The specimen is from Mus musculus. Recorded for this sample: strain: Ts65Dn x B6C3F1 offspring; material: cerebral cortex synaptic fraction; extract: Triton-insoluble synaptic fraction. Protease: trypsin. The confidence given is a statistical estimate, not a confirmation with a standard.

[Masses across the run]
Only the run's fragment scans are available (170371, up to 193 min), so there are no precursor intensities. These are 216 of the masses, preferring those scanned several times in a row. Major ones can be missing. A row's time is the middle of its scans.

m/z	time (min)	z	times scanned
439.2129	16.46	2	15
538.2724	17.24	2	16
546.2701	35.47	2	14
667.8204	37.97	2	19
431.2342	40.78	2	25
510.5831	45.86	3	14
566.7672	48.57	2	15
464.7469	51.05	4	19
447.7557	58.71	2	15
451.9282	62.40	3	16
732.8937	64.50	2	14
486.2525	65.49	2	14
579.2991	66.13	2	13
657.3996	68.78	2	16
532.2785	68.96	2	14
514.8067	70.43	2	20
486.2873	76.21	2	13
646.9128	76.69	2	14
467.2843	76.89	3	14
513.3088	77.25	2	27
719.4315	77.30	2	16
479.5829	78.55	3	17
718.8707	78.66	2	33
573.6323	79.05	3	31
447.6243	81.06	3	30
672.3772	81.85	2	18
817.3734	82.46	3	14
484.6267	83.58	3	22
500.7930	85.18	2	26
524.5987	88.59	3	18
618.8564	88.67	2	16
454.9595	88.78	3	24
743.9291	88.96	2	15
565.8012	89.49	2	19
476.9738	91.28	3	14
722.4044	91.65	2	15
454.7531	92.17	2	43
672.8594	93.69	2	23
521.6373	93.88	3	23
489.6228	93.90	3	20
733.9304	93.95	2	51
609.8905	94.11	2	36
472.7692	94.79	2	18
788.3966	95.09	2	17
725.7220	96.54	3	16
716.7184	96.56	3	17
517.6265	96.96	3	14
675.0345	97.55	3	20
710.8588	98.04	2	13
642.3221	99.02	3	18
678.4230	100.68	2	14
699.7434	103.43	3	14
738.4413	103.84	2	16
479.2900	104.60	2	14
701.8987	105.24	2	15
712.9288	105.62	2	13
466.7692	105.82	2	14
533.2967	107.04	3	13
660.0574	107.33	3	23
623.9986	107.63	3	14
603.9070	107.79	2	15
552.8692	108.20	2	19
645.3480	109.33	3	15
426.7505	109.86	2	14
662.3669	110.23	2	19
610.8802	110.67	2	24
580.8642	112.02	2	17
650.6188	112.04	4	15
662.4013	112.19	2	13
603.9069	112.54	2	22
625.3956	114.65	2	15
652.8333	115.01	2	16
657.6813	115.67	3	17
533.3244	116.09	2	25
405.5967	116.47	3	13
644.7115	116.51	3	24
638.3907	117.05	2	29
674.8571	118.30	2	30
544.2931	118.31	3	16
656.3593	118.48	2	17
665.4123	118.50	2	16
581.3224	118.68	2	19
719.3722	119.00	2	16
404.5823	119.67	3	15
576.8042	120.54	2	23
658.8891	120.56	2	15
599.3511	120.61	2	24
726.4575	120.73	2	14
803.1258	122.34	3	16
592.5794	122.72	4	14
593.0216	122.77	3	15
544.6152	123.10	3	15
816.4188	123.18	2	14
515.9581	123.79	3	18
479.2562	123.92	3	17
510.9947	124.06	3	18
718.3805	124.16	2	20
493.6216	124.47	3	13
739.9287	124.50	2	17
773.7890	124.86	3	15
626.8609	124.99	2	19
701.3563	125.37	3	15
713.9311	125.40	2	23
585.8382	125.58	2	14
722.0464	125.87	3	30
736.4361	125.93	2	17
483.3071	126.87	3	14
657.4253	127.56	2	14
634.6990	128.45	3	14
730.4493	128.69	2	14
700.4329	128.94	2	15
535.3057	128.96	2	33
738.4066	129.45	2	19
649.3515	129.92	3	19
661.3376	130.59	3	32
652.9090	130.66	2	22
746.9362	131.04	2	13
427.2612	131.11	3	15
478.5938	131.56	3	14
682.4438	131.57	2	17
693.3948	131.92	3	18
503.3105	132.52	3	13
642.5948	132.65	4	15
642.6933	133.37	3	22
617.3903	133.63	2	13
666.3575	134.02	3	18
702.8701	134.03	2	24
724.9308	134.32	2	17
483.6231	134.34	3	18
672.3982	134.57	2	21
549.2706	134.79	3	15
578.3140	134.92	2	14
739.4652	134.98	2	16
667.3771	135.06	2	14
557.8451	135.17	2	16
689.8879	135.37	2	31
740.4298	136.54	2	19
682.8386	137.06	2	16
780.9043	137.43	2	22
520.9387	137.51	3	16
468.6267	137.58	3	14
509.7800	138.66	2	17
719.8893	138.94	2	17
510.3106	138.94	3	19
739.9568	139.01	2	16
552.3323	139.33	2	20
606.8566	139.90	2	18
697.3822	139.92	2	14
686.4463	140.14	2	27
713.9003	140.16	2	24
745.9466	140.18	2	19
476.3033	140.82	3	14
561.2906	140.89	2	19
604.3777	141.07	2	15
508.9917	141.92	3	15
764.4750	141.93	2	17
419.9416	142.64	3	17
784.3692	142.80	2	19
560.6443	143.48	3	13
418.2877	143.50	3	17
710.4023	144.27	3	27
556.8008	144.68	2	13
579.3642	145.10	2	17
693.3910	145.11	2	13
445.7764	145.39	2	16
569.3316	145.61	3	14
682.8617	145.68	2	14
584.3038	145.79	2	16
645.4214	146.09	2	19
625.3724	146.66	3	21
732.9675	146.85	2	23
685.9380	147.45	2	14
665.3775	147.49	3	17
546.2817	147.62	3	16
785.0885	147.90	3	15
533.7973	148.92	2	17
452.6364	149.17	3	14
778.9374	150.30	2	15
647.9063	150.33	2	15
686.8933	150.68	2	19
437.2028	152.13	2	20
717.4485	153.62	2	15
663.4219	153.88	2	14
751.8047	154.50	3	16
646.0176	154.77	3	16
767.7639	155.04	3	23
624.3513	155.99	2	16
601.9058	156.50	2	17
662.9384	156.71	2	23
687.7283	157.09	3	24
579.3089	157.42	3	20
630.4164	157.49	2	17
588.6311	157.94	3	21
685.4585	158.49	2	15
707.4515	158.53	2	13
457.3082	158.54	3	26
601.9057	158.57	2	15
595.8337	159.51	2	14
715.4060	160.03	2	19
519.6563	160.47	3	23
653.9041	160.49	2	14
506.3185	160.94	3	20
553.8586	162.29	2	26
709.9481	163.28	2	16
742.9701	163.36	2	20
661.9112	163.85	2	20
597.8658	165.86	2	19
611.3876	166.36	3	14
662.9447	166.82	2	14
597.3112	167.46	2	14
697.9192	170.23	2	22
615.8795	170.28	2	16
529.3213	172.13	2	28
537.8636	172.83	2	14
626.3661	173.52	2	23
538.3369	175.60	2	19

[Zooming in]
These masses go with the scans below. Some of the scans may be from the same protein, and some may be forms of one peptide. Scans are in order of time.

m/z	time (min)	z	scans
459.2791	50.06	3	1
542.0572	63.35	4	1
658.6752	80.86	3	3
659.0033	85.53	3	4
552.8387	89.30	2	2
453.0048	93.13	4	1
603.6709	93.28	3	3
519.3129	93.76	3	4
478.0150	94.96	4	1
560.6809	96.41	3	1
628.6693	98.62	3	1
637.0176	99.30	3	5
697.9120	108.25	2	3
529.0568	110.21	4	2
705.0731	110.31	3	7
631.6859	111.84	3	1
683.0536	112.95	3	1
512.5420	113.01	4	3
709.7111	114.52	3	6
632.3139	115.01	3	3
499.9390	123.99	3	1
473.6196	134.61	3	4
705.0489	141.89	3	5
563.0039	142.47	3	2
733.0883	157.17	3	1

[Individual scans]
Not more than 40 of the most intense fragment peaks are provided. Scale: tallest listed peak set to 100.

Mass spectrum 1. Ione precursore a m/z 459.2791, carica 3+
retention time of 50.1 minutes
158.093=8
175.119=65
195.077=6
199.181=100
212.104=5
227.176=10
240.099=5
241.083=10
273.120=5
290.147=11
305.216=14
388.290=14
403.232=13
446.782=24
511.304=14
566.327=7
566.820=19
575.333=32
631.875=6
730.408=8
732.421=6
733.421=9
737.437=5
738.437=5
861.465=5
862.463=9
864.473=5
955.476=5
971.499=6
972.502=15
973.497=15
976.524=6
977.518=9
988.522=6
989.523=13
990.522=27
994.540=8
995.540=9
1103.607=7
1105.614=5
Proposed peptide: LIQEGK(tmtpro)LDR, 99%
Labelled peaks: 158.09 = y1-17; 175.12 = y1; 199.18 = a2; 227.18 = b2; 273.12 = y2-17; 290.15 = y2; 305.22 = intact tag; 403.23 = y3; 446.78 = y5^2+; 511.30 = y6^2+; 566.33 = y7-18^2+; 566.82 = y7-17^2+; 575.33 = y7^2+; 631.88 = y8^2+

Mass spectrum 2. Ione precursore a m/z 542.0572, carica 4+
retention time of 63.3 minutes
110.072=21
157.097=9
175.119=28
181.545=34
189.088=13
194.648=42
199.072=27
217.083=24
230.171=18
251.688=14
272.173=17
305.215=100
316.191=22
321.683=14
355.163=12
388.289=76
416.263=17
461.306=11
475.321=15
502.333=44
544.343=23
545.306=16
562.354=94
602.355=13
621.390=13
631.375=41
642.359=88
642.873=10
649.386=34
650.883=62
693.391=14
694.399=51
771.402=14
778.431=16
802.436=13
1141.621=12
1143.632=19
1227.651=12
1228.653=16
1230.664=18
Proposed peptide: (ac)-SK(tmtpro)SESPK(tmtpro)EPEQLR, 99%
Labelled peaks: 175.12 = y1; 189.09 = internal SE-28; 199.07 = internal SE-18; 217.08 = internal SE; 305.22 = intact tag; 316.19 = b3-18^2+; 321.68 = y5^2+; 355.16 = internal PEQ; 416.26 = y3; 544.34 = b2-18; 545.31 = y4; 562.35 = b2; 602.36 = y7^2+; 621.39 = a3; 631.38 = b3-18; 642.36 = y5; 649.39 = b3; 650.88 = y8^2+; 694.40 = y9^2+; 771.40 = y6; 778.43 = b4; 802.44 = y11^2+

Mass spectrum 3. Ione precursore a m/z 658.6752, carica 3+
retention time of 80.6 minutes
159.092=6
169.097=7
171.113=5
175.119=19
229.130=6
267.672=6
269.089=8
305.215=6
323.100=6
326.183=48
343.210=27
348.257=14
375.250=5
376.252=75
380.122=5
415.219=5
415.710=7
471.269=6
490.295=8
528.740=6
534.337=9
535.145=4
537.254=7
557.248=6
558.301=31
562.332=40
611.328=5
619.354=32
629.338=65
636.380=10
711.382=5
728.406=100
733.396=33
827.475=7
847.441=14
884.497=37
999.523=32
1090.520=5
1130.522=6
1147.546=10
Proposed peptide: (tmtpro)-AWGNNQDGVVASQPAR, 99%
Labelled peaks: 159.09 = Imm-W; 169.10 = internal PA; 171.11 = internal VA; 175.12 = y1; 229.13 = y2-17; 305.22 = intact tag; 326.18 = y3-17; 343.21 = y3; 348.26 = a1; 376.25 = b1; 471.27 = y4; 534.34 = a2; 558.30 = y5; 562.33 = b2; 611.33 = y6-18; 619.35 = b3; 629.34 = y6; 711.38 = y7-17; 728.41 = y7; 733.40 = b4; 827.48 = y8; 847.44 = b5; 884.50 = y9; 999.52 = y10; 1090.52 = b7; 1130.52 = b8-17; 1147.55 = b8

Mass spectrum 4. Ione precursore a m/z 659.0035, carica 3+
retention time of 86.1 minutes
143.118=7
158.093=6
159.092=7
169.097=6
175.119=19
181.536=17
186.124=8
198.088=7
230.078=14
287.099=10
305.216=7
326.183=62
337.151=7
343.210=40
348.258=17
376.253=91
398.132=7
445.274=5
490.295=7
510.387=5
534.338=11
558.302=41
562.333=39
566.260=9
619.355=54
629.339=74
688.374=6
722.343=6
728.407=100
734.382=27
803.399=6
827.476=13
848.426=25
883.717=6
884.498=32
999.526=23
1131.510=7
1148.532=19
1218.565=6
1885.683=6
Compared with scan 3, this peptide measures about 0.98 Da heavier. Shared peaks include that scan's y1, y3, y5, y6, y7, y8, y9 and y10. Shifted by that mass: scan 3's b4 to 734.38, b5 to 848.43, b8 to 1148.53.
Proposed peptide: (tmtpro)-AWGN(deam)NQDGVVASQPAR, 98%
Labelled peaks: 158.09 = y1-17; 159.09 = Imm-W; 169.10 = internal PA; 175.12 = y1; 230.08 = internal N(deam)N; 287.10 = internal GN(deam)N; 305.22 = intact tag; 326.18 = y3-17; 343.21 = y3; 348.26 = a1; 376.25 = b1; 534.34 = a2; 558.30 = y5; 562.33 = b2; 619.36 = b3; 629.34 = y6; 728.41 = y7; 734.38 = b4; 827.48 = y8; 848.43 = b5; 884.50 = y9; 999.53 = y10; 1131.51 = b8-17; 1148.53 = b8

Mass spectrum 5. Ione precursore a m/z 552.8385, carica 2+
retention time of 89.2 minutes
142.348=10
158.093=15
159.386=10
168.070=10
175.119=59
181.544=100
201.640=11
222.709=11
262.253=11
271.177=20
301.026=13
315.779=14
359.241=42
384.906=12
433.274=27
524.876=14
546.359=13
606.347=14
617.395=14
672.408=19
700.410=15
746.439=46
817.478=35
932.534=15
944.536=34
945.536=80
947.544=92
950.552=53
Proposed peptide: (tmtpro)-QLAEALR, 85% / (tmtpro)-QIAEALR, 15%
These differ only by I and L, which have the same mass.
Labelled peaks under the best match: 158.09 = y1-17; 175.12 = y1; 271.18 = y2-17; 359.24 = y3; 433.27 = b1; 546.36 = b2; 617.40 = b3; 672.41 = y6; 746.44 = b4; 817.48 = b5

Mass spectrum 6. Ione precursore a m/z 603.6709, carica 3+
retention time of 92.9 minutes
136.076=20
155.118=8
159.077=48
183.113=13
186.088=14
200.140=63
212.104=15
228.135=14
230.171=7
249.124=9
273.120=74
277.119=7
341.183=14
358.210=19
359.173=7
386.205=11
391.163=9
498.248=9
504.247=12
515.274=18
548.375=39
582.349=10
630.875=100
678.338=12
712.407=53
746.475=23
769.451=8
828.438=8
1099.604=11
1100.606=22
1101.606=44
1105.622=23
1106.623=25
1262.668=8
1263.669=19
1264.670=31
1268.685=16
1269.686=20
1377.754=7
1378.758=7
Proposed peptide: SANIYPNFRPTPK(tmtpro), 99%
Labelled peaks: 136.08 = Imm-Y; 159.08 = b2; 186.09 = internal AN; 200.14 = internal NI-28; 212.10 = internal PN; 228.14 = internal NI; 273.12 = b3; 358.21 = a4; 359.17 = internal PNF; 386.21 = b4; 515.27 = internal PNFR; 548.38 = y2; 582.35 = y7^2+; 630.88 = y8^2+; 712.41 = y9^2+; 746.48 = y4

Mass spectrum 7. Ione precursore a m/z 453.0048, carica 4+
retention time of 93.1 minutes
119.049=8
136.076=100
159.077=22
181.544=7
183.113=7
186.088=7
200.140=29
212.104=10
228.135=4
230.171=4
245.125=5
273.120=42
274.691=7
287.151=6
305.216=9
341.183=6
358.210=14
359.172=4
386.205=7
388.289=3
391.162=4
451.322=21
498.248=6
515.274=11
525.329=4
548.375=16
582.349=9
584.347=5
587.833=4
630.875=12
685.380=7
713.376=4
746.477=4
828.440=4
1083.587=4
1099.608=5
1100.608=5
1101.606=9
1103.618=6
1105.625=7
Same neutral mass as scan 6, in a different charge state and at about the same time. Shared peaks include that scan's b2, b3, b4, y2, y4, y7^2+ and y8^2+.
Proposed peptide: SANIYPNFRPTPK(tmtpro), 99%
Labelled peaks: 136.08 = Imm-Y; 159.08 = b2; 186.09 = internal AN; 200.14 = internal NI-28; 212.10 = internal PN; 228.14 = internal NI; 245.13 = a3; 273.12 = b3; 274.69 = y2^2+; 305.22 = intact tag; 358.21 = a4; 359.17 = internal PNF; 386.21 = b4; 451.32 = y1; 515.27 = internal PNFR; 525.33 = y6^2+; 548.38 = y2; 582.35 = y7^2+; 630.88 = y8^2+; 713.38 = internal PNFRPT; 746.48 = y4

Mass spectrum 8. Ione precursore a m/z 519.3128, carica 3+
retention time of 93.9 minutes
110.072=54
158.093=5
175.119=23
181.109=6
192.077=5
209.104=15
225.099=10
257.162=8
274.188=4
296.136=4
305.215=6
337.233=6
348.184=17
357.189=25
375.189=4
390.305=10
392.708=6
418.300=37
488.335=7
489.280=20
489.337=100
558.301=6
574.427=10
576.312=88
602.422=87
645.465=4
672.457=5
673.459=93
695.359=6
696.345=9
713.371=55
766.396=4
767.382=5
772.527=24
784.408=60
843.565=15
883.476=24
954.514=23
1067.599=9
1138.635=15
Proposed peptide: (tmtpro)-LAIAVAHSSQVR, 99%
Labelled peaks: 110.07 = Imm-H; 158.09 = y1-17; 175.12 = y1; 181.11 = internal AH-28; 209.10 = internal AH; 225.10 = internal HS; 257.16 = y2-17; 274.19 = y2; 296.14 = internal AHS; 305.22 = intact tag; 348.18 = y6-18^2+; 357.19 = y6^2+; 390.31 = a1; 392.71 = y7^2+; 418.30 = b1; 489.28 = y4; 489.34 = b2; 558.30 = y5-18; 574.43 = a3; 576.31 = y5; 602.42 = b3; 645.47 = a4; 673.46 = b4; 695.36 = y6-18; 696.35 = y6-17; 713.37 = y6; 766.40 = y7-18; 767.38 = y7-17; 772.53 = b5; 784.41 = y7; 843.57 = b6; 883.48 = y8; 954.51 = y9; 1067.60 = y10; 1138.64 = y11

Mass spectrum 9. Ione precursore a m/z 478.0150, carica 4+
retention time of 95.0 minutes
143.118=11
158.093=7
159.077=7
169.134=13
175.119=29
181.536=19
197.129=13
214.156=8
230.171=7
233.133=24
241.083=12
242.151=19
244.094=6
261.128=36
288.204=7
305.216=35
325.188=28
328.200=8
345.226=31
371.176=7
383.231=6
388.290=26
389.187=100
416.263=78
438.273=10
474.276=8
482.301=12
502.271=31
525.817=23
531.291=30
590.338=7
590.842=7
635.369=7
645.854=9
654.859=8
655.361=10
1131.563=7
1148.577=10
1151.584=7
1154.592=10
Proposed peptide: M(ox)LQLVEESK(tmtpro)DAGIR, 99%
Labelled peaks: 158.09 = y1-17; 175.12 = y1; 197.13 = b2-64; 214.16 = internal LQ-28; 233.13 = a2; 242.15 = internal LQ; 244.09 = internal DAG; 261.13 = b2; 288.20 = y2; 305.22 = intact tag; 325.19 = b3-64; 328.20 = y3-17; 345.23 = y3; 371.18 = b3-18; 389.19 = b3; 416.26 = y4; 438.27 = b4-64; 474.28 = a4; 482.30 = y6^2+; 502.27 = b4; 525.82 = y7^2+; 531.29 = y5; 590.34 = y8^2+; 590.84 = y8^2+ M+1; 635.37 = internal SK(tmtpro)D; 645.85 = y9-18^2+; 654.86 = y9^2+; 655.36 = y9^2+ M+1

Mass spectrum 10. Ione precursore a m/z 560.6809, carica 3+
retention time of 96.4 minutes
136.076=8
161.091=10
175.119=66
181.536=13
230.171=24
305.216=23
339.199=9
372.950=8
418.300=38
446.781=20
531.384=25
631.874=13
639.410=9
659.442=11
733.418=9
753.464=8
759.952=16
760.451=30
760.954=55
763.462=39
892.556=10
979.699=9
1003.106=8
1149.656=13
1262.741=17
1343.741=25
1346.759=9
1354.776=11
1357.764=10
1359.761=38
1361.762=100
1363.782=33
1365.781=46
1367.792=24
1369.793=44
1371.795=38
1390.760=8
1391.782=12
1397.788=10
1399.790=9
Relative to scan 1, this peptide measures about 304.21 Da heavier. Shared peaks include that scan's y1, y5^2+ and y8^2+. Moved by the same mass: that scan's b2 to 531.38.
Proposed peptide: (tmtpro)-LIQEGK(tmtpro)LDR, 99%
Labelled peaks: 175.12 = y1; 305.22 = intact tag; 418.30 = b1; 446.78 = y5^2+; 531.38 = b2; 631.87 = y8^2+; 639.41 = b6^2+; 659.44 = b3; 753.46 = b8^2+; 892.56 = y5; 1149.66 = y7; 1262.74 = y8

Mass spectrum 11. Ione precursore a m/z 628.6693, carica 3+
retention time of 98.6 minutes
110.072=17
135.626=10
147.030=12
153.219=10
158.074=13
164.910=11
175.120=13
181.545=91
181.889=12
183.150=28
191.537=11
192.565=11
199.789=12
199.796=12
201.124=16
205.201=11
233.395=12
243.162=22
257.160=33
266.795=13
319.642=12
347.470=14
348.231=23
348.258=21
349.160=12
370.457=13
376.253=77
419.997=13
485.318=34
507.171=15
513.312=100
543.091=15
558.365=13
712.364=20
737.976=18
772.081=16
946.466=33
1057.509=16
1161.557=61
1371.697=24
Proposed peptide: (tmtpro)-AHPLSQSFSSYSIR, 90%
Labelled peaks: 110.07 = Imm-H; 175.12 = y1; 201.12 = internal LS; 257.16 = b2^2+; 348.26 = a1; 376.25 = b1; 485.32 = a2; 513.31 = b2; 712.36 = y6; 946.47 = y8; 1161.56 = y10; 1371.70 = y12

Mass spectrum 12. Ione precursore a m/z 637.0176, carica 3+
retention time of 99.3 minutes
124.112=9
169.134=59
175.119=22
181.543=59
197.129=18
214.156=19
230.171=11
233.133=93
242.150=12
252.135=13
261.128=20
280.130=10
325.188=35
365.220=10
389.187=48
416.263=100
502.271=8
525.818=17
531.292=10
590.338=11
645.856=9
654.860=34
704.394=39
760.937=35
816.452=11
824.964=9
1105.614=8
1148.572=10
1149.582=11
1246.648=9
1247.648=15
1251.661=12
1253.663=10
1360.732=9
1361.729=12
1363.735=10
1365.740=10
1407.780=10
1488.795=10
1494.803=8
The same neutral mass as scan 9, at another charge, but 4 min later. Recurring here: scan 9's b3, b4, y1, y4, y5, y7^2+, y8^2+ and y9^2+.
Proposed peptide: M(ox)LQLVEESK(tmtpro)DAGIR, 99%
Labelled peaks: 175.12 = y1; 197.13 = b2-64; 214.16 = internal LQ-28; 233.13 = a2; 242.15 = internal LQ; 261.13 = b2; 325.19 = b3-64; 389.19 = b3; 416.26 = y4; 502.27 = b4; 525.82 = y7^2+; 531.29 = y5; 590.34 = y8^2+; 645.86 = y9-18^2+; 654.86 = y9^2+; 704.39 = y10^2+; 760.94 = y11^2+; 816.45 = y12-17^2+; 824.96 = y12^2+; 1361.73 = b9-17; 1407.78 = y10

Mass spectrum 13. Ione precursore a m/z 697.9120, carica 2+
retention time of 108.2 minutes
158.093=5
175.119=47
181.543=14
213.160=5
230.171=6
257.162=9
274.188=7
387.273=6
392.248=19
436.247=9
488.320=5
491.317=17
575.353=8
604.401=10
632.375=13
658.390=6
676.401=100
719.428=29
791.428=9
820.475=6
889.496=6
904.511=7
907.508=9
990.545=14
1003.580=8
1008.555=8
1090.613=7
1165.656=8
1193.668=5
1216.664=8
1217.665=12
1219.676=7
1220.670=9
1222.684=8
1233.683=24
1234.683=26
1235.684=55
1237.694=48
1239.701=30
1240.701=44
Proposed peptide: (tmtpro)-SVIDTSTIVR, 99%
Labelled peaks: 158.09 = y1-17; 175.12 = y1; 213.16 = internal VI; 257.16 = y2-17; 274.19 = y2; 387.27 = y3; 392.25 = b1; 488.32 = y4; 491.32 = b2; 575.35 = y5; 604.40 = b3; 658.39 = y6-18; 676.40 = y6; 719.43 = b4; 791.43 = y7; 820.48 = b5; 889.50 = b6-18; 904.51 = y8; 907.51 = b6; 990.55 = b7-18; 1003.58 = y9; 1008.56 = b7

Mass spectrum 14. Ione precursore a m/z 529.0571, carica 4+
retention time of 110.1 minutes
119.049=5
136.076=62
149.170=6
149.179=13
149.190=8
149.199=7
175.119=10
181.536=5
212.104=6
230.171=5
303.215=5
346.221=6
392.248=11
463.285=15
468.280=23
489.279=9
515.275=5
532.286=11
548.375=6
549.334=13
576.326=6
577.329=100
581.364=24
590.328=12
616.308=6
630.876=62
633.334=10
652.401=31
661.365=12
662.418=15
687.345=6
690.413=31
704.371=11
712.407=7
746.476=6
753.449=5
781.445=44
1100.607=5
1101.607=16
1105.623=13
Relative to scan 6, the neutral mass is about 304.21 Da heavier. The peaks in common include scan 6's y2, y4, y8^2+ and y9^2+. Moved by the same mass: that scan's b2 to 463.29, b3 to 577.33, b4 to 690.41.
Proposed peptide: (tmtpro)-SANIYPNFRPTPK(tmtpro), 99%
Labelled peaks: 136.08 = Imm-Y; 212.10 = internal PN; 392.25 = b1; 463.29 = b2; 515.28 = internal PNFR; 548.38 = y2; 549.33 = a3; 577.33 = b3; 630.88 = y8^2+; 662.42 = a4; 690.41 = b4; 712.41 = y9^2+; 746.48 = y4

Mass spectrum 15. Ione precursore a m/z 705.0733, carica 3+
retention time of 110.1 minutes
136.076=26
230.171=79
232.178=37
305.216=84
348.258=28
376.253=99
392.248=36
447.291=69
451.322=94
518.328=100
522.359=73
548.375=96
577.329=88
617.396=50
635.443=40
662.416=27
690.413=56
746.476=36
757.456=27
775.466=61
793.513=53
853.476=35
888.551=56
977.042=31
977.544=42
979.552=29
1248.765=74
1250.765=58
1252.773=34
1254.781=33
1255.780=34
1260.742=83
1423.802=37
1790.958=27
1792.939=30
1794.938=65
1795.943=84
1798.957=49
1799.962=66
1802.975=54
Same neutral mass as scan 14, in a different charge state and at about the same time. The peaks in common include scan 14's b1, b3, b4, y2 and y4.
Proposed peptide: (tmtpro)-SANIYPNFRPTPK(tmtpro), 99%
Labelled peaks: 136.08 = Imm-Y; 305.22 = intact tag; 392.25 = b1; 451.32 = y1; 548.38 = y2; 577.33 = b3; 662.42 = a4; 690.41 = b4; 746.48 = y4; 853.48 = b5; 1260.74 = y8; 1423.80 = y9

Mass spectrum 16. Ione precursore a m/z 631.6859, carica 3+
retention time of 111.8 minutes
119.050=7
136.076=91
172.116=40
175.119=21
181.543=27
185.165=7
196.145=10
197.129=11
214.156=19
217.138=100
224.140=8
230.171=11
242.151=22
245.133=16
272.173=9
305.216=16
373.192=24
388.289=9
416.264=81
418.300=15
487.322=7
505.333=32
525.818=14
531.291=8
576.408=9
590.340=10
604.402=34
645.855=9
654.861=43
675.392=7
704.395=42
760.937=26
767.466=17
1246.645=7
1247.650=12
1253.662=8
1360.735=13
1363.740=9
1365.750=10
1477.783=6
Against scan 9, the neutral mass is about 16.00 Da lighter. Shared peaks include that scan's y1, y4, y5, y7^2+, y8^2+ and y9^2+. Moved by the same mass: that scan's b2 to 245.13, b3 to 373.19.
Proposed peptide: MLQLVEESK(tmtpro)DAGIR, 99%
Labelled peaks: 175.12 = y1; 214.16 = internal LQ-28; 217.14 = a2; 242.15 = internal LQ; 245.13 = b2; 305.22 = intact tag; 373.19 = b3; 416.26 = y4; 525.82 = y7^2+; 531.29 = y5; 590.34 = y8^2+; 645.86 = y9-18^2+; 654.86 = y9^2+; 704.40 = y10^2+; 760.94 = y11^2+; 1477.78 = b10

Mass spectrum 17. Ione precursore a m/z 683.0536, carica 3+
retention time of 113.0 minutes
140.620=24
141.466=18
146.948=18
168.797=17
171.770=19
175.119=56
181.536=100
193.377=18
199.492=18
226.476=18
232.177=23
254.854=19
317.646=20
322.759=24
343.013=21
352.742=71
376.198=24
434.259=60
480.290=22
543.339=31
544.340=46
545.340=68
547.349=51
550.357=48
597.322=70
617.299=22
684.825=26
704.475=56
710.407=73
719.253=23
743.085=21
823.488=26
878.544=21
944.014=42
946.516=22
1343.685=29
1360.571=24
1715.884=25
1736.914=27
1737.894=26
Proposed peptide: (tmtpro)-EYLLQYNDPK(tmtpro)R, 98%
Labelled peaks: 175.12 = y1; 352.74 = y3^2+; 434.26 = b1; 597.32 = b2; 704.48 = y3; 710.41 = b3; 823.49 = b4; 1343.69 = b8

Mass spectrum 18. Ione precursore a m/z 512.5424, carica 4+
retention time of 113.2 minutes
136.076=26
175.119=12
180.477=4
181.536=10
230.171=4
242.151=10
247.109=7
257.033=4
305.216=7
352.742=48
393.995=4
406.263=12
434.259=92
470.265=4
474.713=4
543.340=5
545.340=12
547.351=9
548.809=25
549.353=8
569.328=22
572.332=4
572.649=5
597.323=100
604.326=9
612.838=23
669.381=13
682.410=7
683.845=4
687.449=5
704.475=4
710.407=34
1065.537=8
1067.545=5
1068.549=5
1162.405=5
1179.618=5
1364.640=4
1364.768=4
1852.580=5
Same neutral mass as scan 17, at another charge and at about the same time. Recurring here: scan 17's b1, b2, b3, y1, y3 and y3^2+.
Proposed peptide: (tmtpro)-EYLLQYNDPK(tmtpro)R, 99%
Labelled peaks: 136.08 = Imm-Y; 175.12 = y1; 242.15 = internal LQ; 305.22 = intact tag; 352.74 = y3^2+; 406.26 = a1; 434.26 = b1; 548.81 = y6^2+; 569.33 = a2; 597.32 = b2; 604.33 = y7-17^2+; 612.84 = y7^2+; 669.38 = y8^2+; 682.41 = a3; 687.45 = y3-17; 704.48 = y3; 710.41 = b3

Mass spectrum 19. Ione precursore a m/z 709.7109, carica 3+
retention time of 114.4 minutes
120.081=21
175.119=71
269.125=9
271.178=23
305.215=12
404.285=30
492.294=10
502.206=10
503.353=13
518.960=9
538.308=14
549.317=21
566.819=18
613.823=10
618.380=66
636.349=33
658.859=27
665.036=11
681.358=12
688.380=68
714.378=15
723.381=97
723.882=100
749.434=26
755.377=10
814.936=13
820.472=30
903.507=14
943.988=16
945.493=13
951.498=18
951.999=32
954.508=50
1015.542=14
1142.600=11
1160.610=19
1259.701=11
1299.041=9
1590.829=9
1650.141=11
Proposed peptide: (tmtpro)-VVDEREQM(ox)AISGGFIR, 99%
Labelled peaks: 120.08 = Imm-F; 175.12 = y1; 271.18 = y2-17; 305.22 = intact tag; 404.29 = b1; 492.29 = y4; 503.35 = b2; 549.32 = y5; 618.38 = b3; 636.35 = y6; 688.38 = parent-64^3+; 723.38 = y13-64^2+; 723.88 = y13-64^2+ M+1; 749.43 = y7; 755.38 = y13^2+; 820.47 = y8; 903.51 = y9-64; 1015.54 = b6-17; 1160.61 = y11-64

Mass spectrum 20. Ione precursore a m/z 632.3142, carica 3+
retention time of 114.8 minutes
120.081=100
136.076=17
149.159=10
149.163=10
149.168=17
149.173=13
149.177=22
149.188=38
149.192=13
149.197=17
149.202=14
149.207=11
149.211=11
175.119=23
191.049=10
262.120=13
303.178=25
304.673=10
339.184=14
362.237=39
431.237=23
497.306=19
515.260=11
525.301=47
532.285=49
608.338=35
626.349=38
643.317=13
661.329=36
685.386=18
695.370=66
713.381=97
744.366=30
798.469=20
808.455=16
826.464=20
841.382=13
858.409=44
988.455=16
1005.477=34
Proposed peptide: (tmtpro)-GYTSIFNM(ox)ETQQR, 99%
Labelled peaks: 120.08 = Imm-F; 136.08 = Imm-Y; 175.12 = y1; 262.12 = internal FN; 303.18 = y2; 362.24 = b1; 431.24 = y3; 497.31 = a2; 515.26 = y4-17; 525.30 = b2; 532.29 = y4; 608.34 = b3-18; 626.35 = b3; 643.32 = y5-18; 661.33 = y5; 685.39 = a4; 695.37 = b4-18; 713.38 = b4; 744.37 = y6-64; 798.47 = a5; 808.46 = b5-18; 826.46 = b5; 858.41 = y7-64; 1005.48 = y8-64

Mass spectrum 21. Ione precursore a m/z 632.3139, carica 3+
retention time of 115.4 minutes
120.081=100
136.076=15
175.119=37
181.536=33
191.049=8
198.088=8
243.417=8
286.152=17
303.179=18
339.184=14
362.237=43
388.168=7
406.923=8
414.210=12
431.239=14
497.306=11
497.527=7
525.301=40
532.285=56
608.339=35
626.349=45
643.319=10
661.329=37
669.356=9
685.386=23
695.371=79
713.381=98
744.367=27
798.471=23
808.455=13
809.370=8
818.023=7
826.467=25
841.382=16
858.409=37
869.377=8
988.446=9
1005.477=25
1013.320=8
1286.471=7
The same precursor as scan 20. The peaks in common include that scan's b3, b4, b5, y1, y2, y3, y4 and y5.
Proposed peptide: (tmtpro)-GYTSIFNM(ox)ETQQR, 99%
Labelled peaks: 120.08 = Imm-F; 136.08 = Imm-Y; 175.12 = y1; 286.15 = y2-17; 303.18 = y2; 362.24 = b1; 414.21 = y3-17; 431.24 = y3; 497.31 = a2; 525.30 = b2; 532.29 = y4; 608.34 = b3-18; 626.35 = b3; 643.32 = y5-18; 661.33 = y5; 685.39 = a4; 695.37 = b4-18; 713.38 = b4; 744.37 = y6-64; 798.47 = a5; 808.46 = b5-18; 826.47 = b5; 858.41 = y7-64; 1005.48 = y8-64

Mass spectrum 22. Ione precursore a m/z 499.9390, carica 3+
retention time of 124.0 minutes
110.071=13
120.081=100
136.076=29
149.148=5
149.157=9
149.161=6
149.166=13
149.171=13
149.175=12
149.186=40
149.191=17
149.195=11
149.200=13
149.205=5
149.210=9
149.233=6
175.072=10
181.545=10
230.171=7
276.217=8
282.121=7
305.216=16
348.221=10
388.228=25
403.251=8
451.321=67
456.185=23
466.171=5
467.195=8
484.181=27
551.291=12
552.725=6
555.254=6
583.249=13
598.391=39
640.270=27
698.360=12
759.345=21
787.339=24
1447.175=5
Proposed peptide: DSSGHVGFIFK(tmtpro), 99%
Labelled peaks: 110.07 = Imm-H; 120.08 = Imm-F; 175.07 = a2; 282.12 = internal SGH; 305.22 = intact tag; 451.32 = y1; 456.19 = a5; 466.17 = b5-18; 484.18 = b5; 555.25 = a6; 583.25 = b6; 598.39 = y2; 640.27 = b7; 759.35 = a8; 787.34 = b8

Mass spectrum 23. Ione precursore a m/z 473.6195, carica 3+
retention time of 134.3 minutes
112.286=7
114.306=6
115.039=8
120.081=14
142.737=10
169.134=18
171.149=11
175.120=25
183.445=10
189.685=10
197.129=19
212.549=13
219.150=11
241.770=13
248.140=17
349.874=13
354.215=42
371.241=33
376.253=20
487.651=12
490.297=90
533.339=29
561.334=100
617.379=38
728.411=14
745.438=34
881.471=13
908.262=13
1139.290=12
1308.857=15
Proposed peptide: (tmtpro)-ANAIQFVPVR, 99%
Labelled peaks: 120.08 = Imm-F; 169.13 = internal VP-28; 175.12 = y1; 197.13 = internal VP; 354.22 = y3-17; 371.24 = y3; 376.25 = b1; 490.30 = b2; 533.34 = a3; 561.33 = b3; 617.38 = y5; 728.41 = y6-17; 745.44 = y6

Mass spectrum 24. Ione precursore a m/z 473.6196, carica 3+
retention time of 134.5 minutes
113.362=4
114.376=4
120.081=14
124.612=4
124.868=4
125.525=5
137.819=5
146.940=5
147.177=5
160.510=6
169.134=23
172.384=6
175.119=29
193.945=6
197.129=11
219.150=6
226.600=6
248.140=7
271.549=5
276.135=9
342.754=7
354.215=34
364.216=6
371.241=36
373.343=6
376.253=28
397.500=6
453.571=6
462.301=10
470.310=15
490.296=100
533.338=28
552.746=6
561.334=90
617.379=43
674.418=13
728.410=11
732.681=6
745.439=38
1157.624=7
Same precursor as scan 23 and at about the same time. The peaks in common include that scan's b1, b2, b3, y1, y3, y5 and y6.
Proposed peptide: (tmtpro)-ANAIQFVPVR, 99%
Labelled peaks: 120.08 = Imm-F; 169.13 = internal VP-28; 175.12 = y1; 197.13 = internal VP; 248.14 = internal QF-28; 276.14 = internal QF; 354.22 = y3-17; 371.24 = y3; 376.25 = b1; 462.30 = a2; 470.31 = y4; 490.30 = b2; 533.34 = a3; 561.33 = b3; 617.38 = y5; 674.42 = b4; 728.41 = y6-17; 745.44 = y6

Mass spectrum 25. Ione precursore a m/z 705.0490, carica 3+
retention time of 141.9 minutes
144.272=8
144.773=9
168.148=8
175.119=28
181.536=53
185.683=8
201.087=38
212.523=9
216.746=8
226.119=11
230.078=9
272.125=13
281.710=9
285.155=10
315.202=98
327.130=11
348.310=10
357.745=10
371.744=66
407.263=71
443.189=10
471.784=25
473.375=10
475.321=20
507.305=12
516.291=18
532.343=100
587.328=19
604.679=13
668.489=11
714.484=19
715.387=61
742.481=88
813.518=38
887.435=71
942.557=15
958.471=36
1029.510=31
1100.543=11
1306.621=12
Proposed peptide: (tmtpro)-GLGPLAEAAAAGDGAAAAGAAR, 99%
Labelled peaks: 175.12 = y1; 201.09 = internal AE; 230.08 = internal GDG; 272.13 = internal AEA; 285.16 = internal AAAA; 475.32 = b2; 516.29 = y6; 532.34 = b3; 587.33 = y7; 714.48 = a5; 715.39 = y9; 742.48 = b5; 813.52 = b6; 887.44 = y11; 942.56 = b7; 958.47 = y12; 1029.51 = y13; 1100.54 = y14

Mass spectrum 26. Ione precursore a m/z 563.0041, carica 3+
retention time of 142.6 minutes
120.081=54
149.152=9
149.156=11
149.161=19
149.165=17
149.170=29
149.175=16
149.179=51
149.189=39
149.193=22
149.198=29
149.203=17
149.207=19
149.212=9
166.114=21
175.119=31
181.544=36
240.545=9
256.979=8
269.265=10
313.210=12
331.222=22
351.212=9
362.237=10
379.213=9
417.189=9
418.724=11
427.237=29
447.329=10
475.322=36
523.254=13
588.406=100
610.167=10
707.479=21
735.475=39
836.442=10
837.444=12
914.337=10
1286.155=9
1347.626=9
Proposed peptide: (tmtpro)-GLLFVPPNVDRR, 99%
Labelled peaks: 120.08 = Imm-F; 166.11 = y2^2+; 175.12 = y1; 313.21 = y2-18; 331.22 = y2; 362.24 = b1; 418.72 = y7-17^2+; 427.24 = y7^2+; 447.33 = a2; 475.32 = b2; 523.25 = internal PPNVD; 588.41 = b3; 707.48 = a4; 735.48 = b4; 836.44 = y7-17

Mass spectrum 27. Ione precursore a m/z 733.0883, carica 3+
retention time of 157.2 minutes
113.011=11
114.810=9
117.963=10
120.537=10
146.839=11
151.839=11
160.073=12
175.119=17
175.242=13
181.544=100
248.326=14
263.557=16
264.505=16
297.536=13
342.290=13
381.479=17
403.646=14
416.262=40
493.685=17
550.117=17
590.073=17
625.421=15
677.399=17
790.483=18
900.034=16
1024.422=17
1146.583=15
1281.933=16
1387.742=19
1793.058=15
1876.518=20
Against scan 16, the neutral mass is about 304.21 Da heavier. Recurring here: that scan's y1 and y4. Shifted by that mass: that scan's b3 to 677.40.
Proposed peptide: (tmtpro)-MLQLVEESK(tmtpro)DAGIR, 90%
Labelled peaks: 175.12 = y1; 416.26 = y4; 677.40 = b3; 790.48 = b4

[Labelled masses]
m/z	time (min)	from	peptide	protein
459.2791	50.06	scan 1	LIQEGK(tmtpro)LDR	Ndufb4
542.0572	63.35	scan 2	(ac)-SK(tmtpro)SESPK(tmtpro)EPEQLR	Hnrnpa1
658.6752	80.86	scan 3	(tmtpro)-AWGNNQDGVVASQPAR	Snap25
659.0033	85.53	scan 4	(tmtpro)-AWGN(deam)NQDGVVASQPAR	Snap25
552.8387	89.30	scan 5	(tmtpro)-QLAEALR	Lrrc73
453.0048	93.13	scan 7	SANIYPNFRPTPK(tmtpro)	Ndufb4
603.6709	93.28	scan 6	SANIYPNFRPTPK(tmtpro)	Ndufb4
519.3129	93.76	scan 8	(tmtpro)-LAIAVAHSSQVR	Lrrc73
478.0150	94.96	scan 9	M(ox)LQLVEESK(tmtpro)DAGIR	Snap25
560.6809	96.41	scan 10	(tmtpro)-LIQEGK(tmtpro)LDR	Ndufb4
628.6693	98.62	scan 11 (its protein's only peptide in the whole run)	(tmtpro)-AHPLSQSFSSYSIR	Tpd52l2 (rests on one peptide)
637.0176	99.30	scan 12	M(ox)LQLVEESK(tmtpro)DAGIR	Snap25
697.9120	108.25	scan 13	(tmtpro)-SVIDTSTIVR	Strn
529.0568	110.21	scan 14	(tmtpro)-SANIYPNFRPTPK(tmtpro)	Ndufb4
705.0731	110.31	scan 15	(tmtpro)-SANIYPNFRPTPK(tmtpro)	Ndufb4
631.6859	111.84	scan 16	MLQLVEESK(tmtpro)DAGIR	Snap25
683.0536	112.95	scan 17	(tmtpro)-EYLLQYNDPK(tmtpro)R	Ndufb4
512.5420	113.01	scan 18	(tmtpro)-EYLLQYNDPK(tmtpro)R	Ndufb4
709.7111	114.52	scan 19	(tmtpro)-VVDEREQM(ox)AISGGFIR	Snap25
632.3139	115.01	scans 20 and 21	(tmtpro)-GYTSIFNM(ox)ETQQR	Strn
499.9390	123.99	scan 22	DSSGHVGFIFK(tmtpro)	Sdcbp
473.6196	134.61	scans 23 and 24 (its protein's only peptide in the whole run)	(tmtpro)-ANAIQFVPVR	Lrrtm1 (rests on one peptide)
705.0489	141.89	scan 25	(tmtpro)-GLGPLAEAAAAGDGAAAAGAAR	Strn
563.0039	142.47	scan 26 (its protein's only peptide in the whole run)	(tmtpro)-GLLFVPPNVDRR	Lrfn4 (rests on one peptide)
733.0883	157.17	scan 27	(tmtpro)-MLQLVEESK(tmtpro)DAGIR	Snap25

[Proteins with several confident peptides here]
- Scans 1, 6, 7, 10, 14, 15, 17 and 18: 3 peptides of NADH dehydrogenase [ubiquinone] 1 beta subcomplex subunit 4 (Ndufb4, Q9CQC7). These scans cover residues 46-56, 73-85 and 115-123 of its 129 residues.
- Scans 3, 4, 9, 12, 16, 19 and 27: 3 peptides of Synaptosomal-associated protein 25 (Snap25, P60879). These scans cover residues 32-45 and 104-135 of its 206 residues.
- Scans 5 and 8: 2 peptides of Leucine-rich repeat-containing protein 73 (Lrrc73, B2RWC4). These scans cover residues 76-82 and 165-176 of its 316 residues.
- Scans 13, 20, 21 and 25: 3 peptides of Striatin (Strn, O55106). These scans cover residues 23-44, 259-268 and 637-649 of its 780 residues.